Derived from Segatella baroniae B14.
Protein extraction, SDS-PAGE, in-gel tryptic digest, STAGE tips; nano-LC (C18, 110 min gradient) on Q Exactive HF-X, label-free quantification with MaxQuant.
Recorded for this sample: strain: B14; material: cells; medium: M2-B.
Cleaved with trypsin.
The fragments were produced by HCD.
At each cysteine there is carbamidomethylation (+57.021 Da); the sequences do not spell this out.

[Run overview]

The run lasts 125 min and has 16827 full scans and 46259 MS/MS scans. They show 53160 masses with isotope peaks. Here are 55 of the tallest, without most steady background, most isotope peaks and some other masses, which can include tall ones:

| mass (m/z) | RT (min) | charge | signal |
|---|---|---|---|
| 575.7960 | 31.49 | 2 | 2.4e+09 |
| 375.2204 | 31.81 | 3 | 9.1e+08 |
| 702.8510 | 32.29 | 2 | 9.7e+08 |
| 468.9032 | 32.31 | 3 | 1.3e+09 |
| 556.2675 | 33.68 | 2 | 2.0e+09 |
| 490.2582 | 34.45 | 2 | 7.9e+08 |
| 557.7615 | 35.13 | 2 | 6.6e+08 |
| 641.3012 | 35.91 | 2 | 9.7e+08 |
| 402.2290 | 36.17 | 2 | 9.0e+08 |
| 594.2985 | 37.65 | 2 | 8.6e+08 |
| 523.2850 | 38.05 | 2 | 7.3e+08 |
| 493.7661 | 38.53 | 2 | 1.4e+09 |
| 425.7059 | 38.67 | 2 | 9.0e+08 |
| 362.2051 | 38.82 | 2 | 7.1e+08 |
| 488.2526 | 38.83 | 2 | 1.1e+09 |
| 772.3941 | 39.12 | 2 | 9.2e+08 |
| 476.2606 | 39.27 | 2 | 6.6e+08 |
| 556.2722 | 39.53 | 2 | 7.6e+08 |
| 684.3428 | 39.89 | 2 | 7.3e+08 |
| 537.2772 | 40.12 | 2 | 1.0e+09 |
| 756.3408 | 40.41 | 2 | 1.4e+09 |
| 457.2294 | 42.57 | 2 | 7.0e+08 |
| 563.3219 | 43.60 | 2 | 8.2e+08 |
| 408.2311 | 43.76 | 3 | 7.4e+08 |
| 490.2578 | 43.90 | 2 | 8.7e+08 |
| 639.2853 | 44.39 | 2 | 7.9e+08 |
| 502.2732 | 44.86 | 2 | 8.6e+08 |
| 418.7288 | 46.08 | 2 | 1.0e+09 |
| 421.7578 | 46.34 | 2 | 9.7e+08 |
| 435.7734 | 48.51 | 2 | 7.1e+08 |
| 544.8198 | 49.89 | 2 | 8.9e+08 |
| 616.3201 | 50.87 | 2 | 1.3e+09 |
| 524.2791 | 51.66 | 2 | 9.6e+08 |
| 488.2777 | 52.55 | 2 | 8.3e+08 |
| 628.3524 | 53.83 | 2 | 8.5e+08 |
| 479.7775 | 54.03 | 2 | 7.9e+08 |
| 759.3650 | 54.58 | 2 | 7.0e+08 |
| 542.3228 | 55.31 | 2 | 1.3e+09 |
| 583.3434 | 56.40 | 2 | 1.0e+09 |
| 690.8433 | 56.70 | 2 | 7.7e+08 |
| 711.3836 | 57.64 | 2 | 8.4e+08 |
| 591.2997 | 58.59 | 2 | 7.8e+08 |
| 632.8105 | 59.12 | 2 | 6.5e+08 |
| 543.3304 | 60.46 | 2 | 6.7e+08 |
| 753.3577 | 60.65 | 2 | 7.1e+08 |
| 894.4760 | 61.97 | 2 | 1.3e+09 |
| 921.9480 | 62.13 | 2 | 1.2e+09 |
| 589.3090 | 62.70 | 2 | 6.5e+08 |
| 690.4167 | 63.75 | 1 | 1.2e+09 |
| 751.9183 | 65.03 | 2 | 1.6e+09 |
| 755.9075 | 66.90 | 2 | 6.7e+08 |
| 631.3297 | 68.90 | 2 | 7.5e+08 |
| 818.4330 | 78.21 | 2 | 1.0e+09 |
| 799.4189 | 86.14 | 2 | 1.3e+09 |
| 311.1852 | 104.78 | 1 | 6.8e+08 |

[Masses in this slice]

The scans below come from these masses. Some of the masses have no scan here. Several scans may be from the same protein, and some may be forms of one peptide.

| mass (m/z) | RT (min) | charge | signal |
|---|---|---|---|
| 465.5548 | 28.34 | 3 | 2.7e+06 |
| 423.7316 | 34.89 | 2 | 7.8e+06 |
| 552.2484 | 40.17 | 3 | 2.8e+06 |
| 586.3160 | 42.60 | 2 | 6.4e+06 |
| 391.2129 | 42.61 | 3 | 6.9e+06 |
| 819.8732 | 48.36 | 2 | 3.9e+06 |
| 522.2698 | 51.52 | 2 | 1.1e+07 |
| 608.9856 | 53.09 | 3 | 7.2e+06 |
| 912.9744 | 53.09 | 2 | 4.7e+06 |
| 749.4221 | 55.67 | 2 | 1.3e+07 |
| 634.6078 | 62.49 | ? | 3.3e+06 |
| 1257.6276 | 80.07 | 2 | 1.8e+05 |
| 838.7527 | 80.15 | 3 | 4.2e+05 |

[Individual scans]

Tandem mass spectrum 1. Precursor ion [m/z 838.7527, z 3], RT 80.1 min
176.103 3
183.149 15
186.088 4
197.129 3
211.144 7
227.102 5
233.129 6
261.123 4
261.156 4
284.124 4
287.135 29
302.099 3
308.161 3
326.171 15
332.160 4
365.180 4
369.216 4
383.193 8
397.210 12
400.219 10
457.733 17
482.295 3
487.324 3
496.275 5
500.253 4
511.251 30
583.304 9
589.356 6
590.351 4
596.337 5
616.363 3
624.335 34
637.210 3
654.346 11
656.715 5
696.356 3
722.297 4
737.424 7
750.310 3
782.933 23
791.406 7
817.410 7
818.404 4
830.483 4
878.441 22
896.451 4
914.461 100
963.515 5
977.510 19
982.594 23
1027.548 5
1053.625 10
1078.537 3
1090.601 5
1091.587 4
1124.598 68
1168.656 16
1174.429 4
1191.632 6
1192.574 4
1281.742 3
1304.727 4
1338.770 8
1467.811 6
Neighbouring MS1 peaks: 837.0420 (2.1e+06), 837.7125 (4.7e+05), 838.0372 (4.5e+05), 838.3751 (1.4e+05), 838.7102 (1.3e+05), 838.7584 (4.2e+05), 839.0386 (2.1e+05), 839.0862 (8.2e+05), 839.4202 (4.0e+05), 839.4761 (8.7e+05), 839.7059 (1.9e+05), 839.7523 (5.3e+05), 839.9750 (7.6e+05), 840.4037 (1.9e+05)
Fragment assignments:
397.210  y3
496.275  y4
583.304  y5
654.346  y6
817.410  y7
914.461  y8
457.733  y8(2+)
1027.548  y9
1124.598  y10
400.219  b4
896.451  y8-18
326.171  b3-17
383.193  b4-17
511.251  b5-17
624.335  b6-17
737.424  b7-17
183.149  internal-PI-28
186.088  internal-GQ
211.144  internal-PI
233.129  internal-YP-28
261.123  internal-YP
287.135  internal-TGQ
302.099  internal-DGE
332.160  internal-PYA
Top hit: QITGQILDGEDGYPIPYASVSYK - 90%
From: Uncharacterized protein (PBR_1709, D8DV93, Segatella baroniae)

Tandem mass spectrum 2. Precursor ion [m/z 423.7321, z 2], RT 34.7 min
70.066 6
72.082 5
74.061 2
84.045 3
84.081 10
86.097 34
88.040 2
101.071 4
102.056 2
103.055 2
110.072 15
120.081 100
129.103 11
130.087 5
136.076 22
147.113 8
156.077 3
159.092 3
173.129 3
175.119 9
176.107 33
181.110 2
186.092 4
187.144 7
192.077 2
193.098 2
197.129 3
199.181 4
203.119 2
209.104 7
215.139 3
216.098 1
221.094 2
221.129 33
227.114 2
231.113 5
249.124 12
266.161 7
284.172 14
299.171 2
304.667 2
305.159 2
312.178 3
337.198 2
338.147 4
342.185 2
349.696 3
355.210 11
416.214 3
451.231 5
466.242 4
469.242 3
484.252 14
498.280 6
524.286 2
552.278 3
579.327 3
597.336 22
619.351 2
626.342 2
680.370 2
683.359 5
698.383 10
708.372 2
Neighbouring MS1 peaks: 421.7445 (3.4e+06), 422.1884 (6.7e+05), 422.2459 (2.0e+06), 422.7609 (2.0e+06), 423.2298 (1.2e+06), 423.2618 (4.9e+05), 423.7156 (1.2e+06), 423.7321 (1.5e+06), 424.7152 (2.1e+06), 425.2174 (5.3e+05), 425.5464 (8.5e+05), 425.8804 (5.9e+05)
Fragment assignments:
147.113  y1
284.172  y2
355.210  y3
484.252  y4
597.336  y5
299.171  y5(2+)
698.383  y6
349.696  y6(2+)
249.124  b2
129.103  y1-18
130.087  y1-17
266.161  y2-18
337.198  y3-18
466.242  y4-18
579.327  y5-18
680.370  y6-18
231.113  b2-18
221.129  a2
181.110  internal-AH-28
187.144  internal-TI-28
197.129  internal-TI-18
209.104  internal-AH
215.139  internal-TI
338.147  internal-EAH
451.231  internal-IEAH
74.061  imm. T
84.045  imm. E-18
84.081  imm. K-17
86.097  imm. L/I
102.056  imm. E
110.072  imm. H
120.081  imm. F
Top hit: FTIEAHK picked at isotope +1 - 99%
From: Uncharacterized protein (PBR_1709, D8DV93, Segatella baroniae)

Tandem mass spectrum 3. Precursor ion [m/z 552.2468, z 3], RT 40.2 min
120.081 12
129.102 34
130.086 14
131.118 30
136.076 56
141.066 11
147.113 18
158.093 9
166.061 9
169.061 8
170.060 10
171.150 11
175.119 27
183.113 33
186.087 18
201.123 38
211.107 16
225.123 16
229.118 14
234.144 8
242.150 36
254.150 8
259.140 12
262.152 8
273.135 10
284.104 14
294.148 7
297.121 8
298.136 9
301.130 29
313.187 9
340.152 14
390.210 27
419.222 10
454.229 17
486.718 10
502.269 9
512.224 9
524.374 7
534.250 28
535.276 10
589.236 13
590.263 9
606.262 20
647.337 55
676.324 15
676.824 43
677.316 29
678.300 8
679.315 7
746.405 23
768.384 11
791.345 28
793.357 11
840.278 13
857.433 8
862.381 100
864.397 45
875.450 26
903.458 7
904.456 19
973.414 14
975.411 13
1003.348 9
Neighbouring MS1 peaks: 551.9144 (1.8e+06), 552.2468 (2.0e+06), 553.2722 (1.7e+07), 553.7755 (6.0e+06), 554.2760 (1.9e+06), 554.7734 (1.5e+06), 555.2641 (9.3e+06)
Fragment assignments:
147.113  y1
294.148  y2
186.087  b2
679.315  b6
129.102  y1-18
130.086  y1-17
169.061  b2-17
158.093  a2
120.081  imm. F
136.076  imm. Y
Top hit: ANLENHDQYQFM[+15.9949]K picked at isotope +1 - 75% or something unlisted - 25%
From: Uncharacterized protein (PBR_1709, D8DV93, Segatella baroniae), if the peptide is right

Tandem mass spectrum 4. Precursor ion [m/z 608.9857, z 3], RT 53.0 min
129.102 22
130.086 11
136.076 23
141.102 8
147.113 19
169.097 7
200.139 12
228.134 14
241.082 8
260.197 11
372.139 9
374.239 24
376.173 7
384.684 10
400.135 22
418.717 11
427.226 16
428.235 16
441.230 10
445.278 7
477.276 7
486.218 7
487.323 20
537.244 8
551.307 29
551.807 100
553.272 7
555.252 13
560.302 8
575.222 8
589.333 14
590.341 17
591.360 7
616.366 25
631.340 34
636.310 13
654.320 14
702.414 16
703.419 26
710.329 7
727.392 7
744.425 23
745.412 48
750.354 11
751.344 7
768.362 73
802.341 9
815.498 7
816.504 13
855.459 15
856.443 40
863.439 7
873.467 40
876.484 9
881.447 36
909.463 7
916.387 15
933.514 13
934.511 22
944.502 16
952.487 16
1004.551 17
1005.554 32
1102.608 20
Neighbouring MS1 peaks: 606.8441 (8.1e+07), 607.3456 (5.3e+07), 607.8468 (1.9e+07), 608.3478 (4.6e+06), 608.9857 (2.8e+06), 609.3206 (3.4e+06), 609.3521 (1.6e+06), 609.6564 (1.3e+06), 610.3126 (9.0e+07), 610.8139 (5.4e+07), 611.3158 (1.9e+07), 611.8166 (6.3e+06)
Fragment assignments:
147.113  y1
260.197  y2
374.239  y3
487.323  y4
616.366  y5
745.412  y6
873.467  y7
944.502  y8
555.252  b5
654.320  b6
768.362  b7
384.684  b7(2+)
881.447  b8
441.230  b8(2+)
952.487  b9
129.102  y1-18
130.086  y1-17
727.392  y6-18
855.459  y7-18
856.443  y7-17
428.235  y7-18(2+)
537.244  b5-18
636.310  b6-18
750.354  b7-18
751.344  b7-17
376.173  b7-17(2+)
863.439  b8-18
200.139  internal-NL-28
228.134  internal-NL
427.226  internal-NLAQ
486.218  internal-EEIN
Top hit: SQTHTVNLAQEEINIK - 99%
From: Uncharacterized protein (PBR_1709, D8DV93, Segatella baroniae)

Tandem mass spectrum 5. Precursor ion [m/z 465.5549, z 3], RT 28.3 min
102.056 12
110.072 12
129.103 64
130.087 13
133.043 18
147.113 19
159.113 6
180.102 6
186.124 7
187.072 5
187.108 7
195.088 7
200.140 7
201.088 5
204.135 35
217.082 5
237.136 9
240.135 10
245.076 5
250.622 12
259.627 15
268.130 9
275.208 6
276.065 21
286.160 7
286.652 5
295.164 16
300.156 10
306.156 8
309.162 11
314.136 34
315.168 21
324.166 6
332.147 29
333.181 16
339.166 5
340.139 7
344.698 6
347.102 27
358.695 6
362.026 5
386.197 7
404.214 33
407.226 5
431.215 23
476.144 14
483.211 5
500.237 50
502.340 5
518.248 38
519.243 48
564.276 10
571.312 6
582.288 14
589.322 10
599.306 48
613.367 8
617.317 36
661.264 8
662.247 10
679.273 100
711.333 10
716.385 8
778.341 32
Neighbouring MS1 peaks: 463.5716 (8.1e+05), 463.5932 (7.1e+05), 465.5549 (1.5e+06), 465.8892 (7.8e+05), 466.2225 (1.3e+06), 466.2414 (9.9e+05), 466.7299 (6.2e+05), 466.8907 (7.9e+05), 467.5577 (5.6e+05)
Fragment assignments:
147.113  y1
204.135  y2
333.181  y3
404.214  y4
519.243  y5
679.273  y6
340.139  y6(2+)
778.341  y7
195.088  b2
332.147  b3
431.215  b4
518.248  b5
259.627  b5(2+)
617.317  b6
309.162  b6(2+)
716.385  b7
358.695  b7(2+)
129.103  y1-18
130.087  y1-17
186.124  y2-18
187.108  y2-17
315.168  y3-18
661.264  y6-18
662.247  y6-17
314.136  b3-18
500.237  b5-18
250.622  b5-18(2+)
599.306  b6-18
300.156  b6-18(2+)
589.322  a6
187.072  internal-DA
201.088  internal-AE
237.136  internal-HV
276.065  internal-CD
306.156  internal-HVS-18
324.166  internal-HVS
347.102  internal-CDA
476.144  internal-CDAE
102.056  imm. E
110.072  imm. H
133.043  imm. C(cam)
Top hit: GHHVSVVCDAEGK - 99%
From: Uncharacterized protein (PBR_1709, D8DV93, Segatella baroniae)

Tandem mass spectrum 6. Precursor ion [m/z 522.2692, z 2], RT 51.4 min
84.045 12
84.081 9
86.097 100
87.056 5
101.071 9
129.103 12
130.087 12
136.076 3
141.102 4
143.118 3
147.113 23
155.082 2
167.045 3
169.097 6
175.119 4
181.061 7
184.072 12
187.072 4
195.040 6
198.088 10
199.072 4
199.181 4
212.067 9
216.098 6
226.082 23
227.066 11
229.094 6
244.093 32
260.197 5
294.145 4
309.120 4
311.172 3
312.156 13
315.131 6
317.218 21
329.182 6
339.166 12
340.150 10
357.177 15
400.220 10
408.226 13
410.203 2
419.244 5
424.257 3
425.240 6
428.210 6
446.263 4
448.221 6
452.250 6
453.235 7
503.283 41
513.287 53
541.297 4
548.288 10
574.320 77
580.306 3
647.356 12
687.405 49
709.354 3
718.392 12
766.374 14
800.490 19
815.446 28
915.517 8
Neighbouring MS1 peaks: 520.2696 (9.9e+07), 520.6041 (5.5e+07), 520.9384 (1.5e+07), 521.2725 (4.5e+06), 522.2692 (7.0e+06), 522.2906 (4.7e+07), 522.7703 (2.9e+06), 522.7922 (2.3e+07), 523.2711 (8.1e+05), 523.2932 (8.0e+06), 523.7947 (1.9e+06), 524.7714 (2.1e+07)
Fragment assignments:
175.119  y1
419.244  y3
548.288  y4
647.356  y5
718.392  y6
815.446  y7
408.226  y7(2+)
229.094  b2
212.067  b2-17
309.120  b3-17
87.056  a1
84.045  imm. E-18
86.097  imm. L/I
Top hit: NNPAVELMR - 99%
From: Uncharacterized protein (PBR_1709, D8DV93, Segatella baroniae)
Probably mixed in: QDILAGEGIK [z=2] - y1 147.113, b2 244.093, y2 260.197, y3 317.218, b3 357.177, y4 446.263, y5 503.283, b5 541.297, y6 574.320, y7 687.405, y8 800.490, y9 915.517

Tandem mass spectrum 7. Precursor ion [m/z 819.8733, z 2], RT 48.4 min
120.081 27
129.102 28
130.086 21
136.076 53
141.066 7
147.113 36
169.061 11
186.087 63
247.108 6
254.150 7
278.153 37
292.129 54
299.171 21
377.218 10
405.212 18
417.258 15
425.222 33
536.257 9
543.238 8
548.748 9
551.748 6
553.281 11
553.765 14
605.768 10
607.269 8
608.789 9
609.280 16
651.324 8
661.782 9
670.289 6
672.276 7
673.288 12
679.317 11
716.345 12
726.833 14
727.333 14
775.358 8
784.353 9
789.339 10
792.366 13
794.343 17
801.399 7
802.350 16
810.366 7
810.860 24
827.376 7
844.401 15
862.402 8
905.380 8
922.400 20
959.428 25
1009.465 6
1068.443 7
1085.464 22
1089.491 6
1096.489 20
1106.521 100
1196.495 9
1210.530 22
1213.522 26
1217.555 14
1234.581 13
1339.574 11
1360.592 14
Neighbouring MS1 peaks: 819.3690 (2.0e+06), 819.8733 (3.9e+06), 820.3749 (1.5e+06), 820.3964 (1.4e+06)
Fragment assignments:
147.113  y1
278.153  y2
425.222  y3
553.281  y4
716.345  y5
844.401  y6
959.428  y7
1096.489  y8
548.748  y8(2+)
1210.530  y9
605.768  y9(2+)
1339.574  y10
670.289  y10(2+)
726.833  y11(2+)
186.087  b2
299.171  b3
679.317  b6
794.343  b7
922.400  b8
1085.464  b9
543.238  b9(2+)
1213.522  b10
607.269  b10(2+)
1360.592  b11
129.102  y1-18
130.086  y1-17
536.257  y4-17
827.376  y6-17
661.782  y10-17(2+)
169.061  b2-17
905.380  b8-17
1068.443  b9-17
1196.495  b10-17
651.324  a6
810.366  p-18(2+)
810.860  p-17(2+)
292.129  internal-QY
120.081  imm. F
136.076  imm. Y
727.333  y11(2+) M+1
Top hit: ANLENHDQYQFMK picked at isotope +1 - 99%
From: Uncharacterized protein (PBR_1709, D8DV93, Segatella baroniae)

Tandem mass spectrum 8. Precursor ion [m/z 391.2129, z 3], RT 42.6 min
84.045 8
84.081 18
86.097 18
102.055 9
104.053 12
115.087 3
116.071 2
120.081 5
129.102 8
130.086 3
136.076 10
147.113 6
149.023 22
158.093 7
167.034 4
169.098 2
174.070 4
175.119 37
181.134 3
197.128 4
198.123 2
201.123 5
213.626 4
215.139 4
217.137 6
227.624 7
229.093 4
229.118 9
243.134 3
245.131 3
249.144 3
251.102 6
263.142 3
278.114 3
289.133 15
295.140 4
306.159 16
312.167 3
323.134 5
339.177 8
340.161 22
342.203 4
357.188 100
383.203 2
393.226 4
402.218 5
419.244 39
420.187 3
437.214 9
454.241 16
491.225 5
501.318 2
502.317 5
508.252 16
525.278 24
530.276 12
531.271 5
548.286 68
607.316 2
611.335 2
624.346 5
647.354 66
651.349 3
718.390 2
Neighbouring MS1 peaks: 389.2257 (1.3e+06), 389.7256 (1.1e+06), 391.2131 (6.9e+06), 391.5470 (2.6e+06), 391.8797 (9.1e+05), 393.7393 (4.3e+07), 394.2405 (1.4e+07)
Relative to scan 6, the neutral mass is about 128.09 Da heavier. Shared peaks include that scan's y1, y3, y4, y5 and y6. Moved by the same mass: that scan's b2 to 357.188 (b3 here).
Fragment assignments:
175.119  y1
306.159  y2
419.244  y3
548.286  y4
647.354  y5
718.390  y6
357.188  b3
454.241  b4
227.624  b4(2+)
525.278  b5
263.142  b5(2+)
624.346  b6
158.093  y1-17
289.133  y2-17
402.218  y3-17
530.276  y4-18
339.177  b3-18
340.161  b3-17
437.214  b4-17
508.252  b5-17
607.316  b6-17
169.098  internal-PA
201.123  internal-VE-28
215.139  internal-EL-28
217.137  internal-LM-28
229.093  internal-NN
229.118  internal-VE
243.134  internal-EL
245.131  internal-LM
342.203  internal-VEL
84.045  imm. E-18
84.081  imm. K-17
86.097  imm. L/I
102.055  imm. E
104.053  imm. M
Top hit: KNNPAVELMR - 99%
From: Uncharacterized protein (PBR_1709, D8DV93, Segatella baroniae)

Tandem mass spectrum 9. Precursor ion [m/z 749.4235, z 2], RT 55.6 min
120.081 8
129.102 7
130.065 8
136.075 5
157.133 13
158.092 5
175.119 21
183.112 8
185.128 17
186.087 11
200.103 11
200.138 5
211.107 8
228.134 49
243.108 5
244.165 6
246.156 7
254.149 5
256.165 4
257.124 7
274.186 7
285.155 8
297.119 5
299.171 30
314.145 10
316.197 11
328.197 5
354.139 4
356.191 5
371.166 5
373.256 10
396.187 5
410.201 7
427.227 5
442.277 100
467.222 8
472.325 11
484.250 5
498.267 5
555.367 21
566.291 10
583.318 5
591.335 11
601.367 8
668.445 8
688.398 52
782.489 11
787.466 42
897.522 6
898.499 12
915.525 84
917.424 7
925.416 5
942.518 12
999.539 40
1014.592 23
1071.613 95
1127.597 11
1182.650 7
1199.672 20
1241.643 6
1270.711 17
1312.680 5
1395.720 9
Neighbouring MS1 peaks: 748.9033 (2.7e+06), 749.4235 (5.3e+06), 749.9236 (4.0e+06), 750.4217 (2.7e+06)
Fragment assignments:
175.119  y1
274.186  y2
373.256  y3
472.325  y4
601.367  y5
688.398  y6
787.466  y7
915.525  y8
1014.592  y9
1071.613  y10
1199.672  y11
1270.711  y12
228.134  b2
299.171  b3
427.227  b4
484.250  b5
583.318  b6
158.092  y1-17
898.499  y8-17
1182.650  y11-17
591.335  y11-18(2+)
211.107  b2-17
410.201  b4-17
467.222  b5-17
566.291  b6-17
200.138  a2
186.087  internal-NA
200.103  internal-AQ
257.124  internal-AQG
285.155  internal-QGV
314.145  internal-NAQ
356.191  internal-AQGV
371.166  internal-NAQG
Top hit: LNAQGVQVSEVVVR - 99%
From: Uncharacterized protein (PBR_1709, D8DV93, Segatella baroniae)

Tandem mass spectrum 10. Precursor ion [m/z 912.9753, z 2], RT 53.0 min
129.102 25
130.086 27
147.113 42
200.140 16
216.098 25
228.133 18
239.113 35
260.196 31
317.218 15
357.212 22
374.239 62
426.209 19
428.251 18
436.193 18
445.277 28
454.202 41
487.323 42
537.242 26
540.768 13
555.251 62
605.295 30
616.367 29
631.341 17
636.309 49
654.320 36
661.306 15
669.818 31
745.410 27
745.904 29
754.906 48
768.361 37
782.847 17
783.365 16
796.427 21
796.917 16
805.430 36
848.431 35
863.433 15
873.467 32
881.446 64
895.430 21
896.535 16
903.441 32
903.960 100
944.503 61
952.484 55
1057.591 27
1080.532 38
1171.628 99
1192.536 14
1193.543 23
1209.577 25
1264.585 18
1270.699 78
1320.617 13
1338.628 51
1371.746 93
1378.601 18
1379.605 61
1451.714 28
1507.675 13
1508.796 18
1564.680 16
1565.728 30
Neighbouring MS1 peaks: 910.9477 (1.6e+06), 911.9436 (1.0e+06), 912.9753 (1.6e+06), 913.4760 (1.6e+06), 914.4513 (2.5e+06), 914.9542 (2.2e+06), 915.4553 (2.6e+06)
Same neutral mass as scan 4, in a different charge state and at about the same time. The peaks in common include that scan's y1, y2, y3, y4, y5, y6, y7 and y8.
Fragment assignments:
147.113  y1
260.196  y2
374.239  y3
487.323  y4
616.367  y5
745.410  y6
873.467  y7
944.503  y8
1057.591  y9
1171.628  y10
1270.699  y11
1371.746  y12
1508.796  y13
754.906  y13(2+)
805.430  y14(2+)
216.098  b2
454.202  b4
555.251  b5
654.320  b6
768.361  b7
881.446  b8
952.484  b9
1080.532  b10
1209.577  b11
605.295  b11(2+)
1338.628  b12
669.818  b12(2+)
1451.714  b13
129.102  y1-18
130.086  y1-17
357.212  y3-17
745.904  y13-18(2+)
796.427  y14-18(2+)
796.917  y14-17(2+)
436.193  b4-18
537.242  b5-18
636.309  b6-18
863.433  b8-18
1320.617  b12-18
661.306  b12-17(2+)
426.209  a4
200.140  internal-NL-28
228.133  internal-NL
239.113  internal-TH
428.251  internal-TVNL
Top hit: SQTHTVNLAQEEINIK - 99%
From: Uncharacterized protein (PBR_1709, D8DV93, Segatella baroniae)

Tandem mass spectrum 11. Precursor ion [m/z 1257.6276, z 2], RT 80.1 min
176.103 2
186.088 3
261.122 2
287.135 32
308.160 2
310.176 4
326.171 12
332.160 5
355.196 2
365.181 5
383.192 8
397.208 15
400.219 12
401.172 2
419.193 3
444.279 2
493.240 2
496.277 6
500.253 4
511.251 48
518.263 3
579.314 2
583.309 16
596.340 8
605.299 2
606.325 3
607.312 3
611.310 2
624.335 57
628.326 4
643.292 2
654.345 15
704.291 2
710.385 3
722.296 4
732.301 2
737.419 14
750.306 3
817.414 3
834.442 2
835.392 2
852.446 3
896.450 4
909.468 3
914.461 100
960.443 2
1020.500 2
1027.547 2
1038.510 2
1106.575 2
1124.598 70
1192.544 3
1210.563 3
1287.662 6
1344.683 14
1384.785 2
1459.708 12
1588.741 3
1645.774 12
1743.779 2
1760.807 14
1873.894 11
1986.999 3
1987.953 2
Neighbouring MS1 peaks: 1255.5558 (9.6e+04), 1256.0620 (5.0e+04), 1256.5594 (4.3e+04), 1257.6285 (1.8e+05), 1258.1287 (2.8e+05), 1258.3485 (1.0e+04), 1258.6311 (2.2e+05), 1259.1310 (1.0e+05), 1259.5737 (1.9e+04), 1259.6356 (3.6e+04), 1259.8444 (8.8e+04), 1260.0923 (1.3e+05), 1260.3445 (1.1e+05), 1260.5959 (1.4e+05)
Same neutral mass as scan 1, at another charge and at about the same time. The peaks in common include that scan's y3, y4, y5, y6, y7, y8, y9 and y10.
Fragment assignments:
310.176  y2
397.208  y3
496.277  y4
583.309  y5
654.345  y6
817.414  y7
914.461  y8
1027.547  y9
1124.598  y10
1287.662  y11
1344.683  y12
1459.708  y13
1588.741  y14
1645.774  y15
1760.807  y16
1873.894  y17
400.219  b4
896.450  y8-18
1743.779  y16-17
326.171  b3-17
383.192  b4-17
511.251  b5-17
624.335  b6-17
737.419  b7-17
852.446  b8-17
909.468  b9-17
1038.510  b10-17
1210.563  b12-17
186.088  internal-GQ
261.122  internal-YP
287.135  internal-TGQ
332.160  internal-PYA
419.193  internal-PYAS
518.263  internal-PYASV
Top hit: QITGQILDGEDGYPIPYASVSYK - 99%
From: Uncharacterized protein (PBR_1709, D8DV93, Segatella baroniae)

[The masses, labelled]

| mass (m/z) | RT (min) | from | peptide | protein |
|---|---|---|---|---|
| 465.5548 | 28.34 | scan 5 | GHHVSVVCDAEGK | Uncharacterized protein (D8DV93) |
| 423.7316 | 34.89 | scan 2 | FTIEAHK picked at isotope +1 | Uncharacterized protein (D8DV93) |
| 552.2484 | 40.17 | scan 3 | ANLENHDQYQFM[+15.9949]K picked at isotope +1 (uncertain) | Uncharacterized protein (D8DV93), if the peptide is right |
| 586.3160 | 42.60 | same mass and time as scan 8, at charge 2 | KNNPAVELMR | Uncharacterized protein (D8DV93) |
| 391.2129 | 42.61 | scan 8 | KNNPAVELMR | Uncharacterized protein (D8DV93) |
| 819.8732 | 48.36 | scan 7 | ANLENHDQYQFMK picked at isotope +1 | Uncharacterized protein (D8DV93) |
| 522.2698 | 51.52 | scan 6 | NNPAVELMR | Uncharacterized protein (D8DV93) |
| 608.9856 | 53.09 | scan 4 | SQTHTVNLAQEEINIK | Uncharacterized protein (D8DV93) |
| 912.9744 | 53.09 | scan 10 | SQTHTVNLAQEEINIK | Uncharacterized protein (D8DV93) |
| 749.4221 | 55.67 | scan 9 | LNAQGVQVSEVVVR | Uncharacterized protein (D8DV93) |
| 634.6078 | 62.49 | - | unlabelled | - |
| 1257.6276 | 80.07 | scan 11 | QITGQILDGEDGYPIPYASVSYK | Uncharacterized protein (D8DV93) |
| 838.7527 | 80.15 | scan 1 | QITGQILDGEDGYPIPYASVSYK | Uncharacterized protein (D8DV93) |

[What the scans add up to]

- Scans 1, 2, 4, 5, 6, 7, 8, 9, 10 and 11: 8 peptides of Uncharacterized protein (PBR_1709, D8DV93, Segatella baroniae). These scans cover residues 22-64, 77-106, 115-124 and 133-145 of its 840 residues. Scan 3 may belong here too.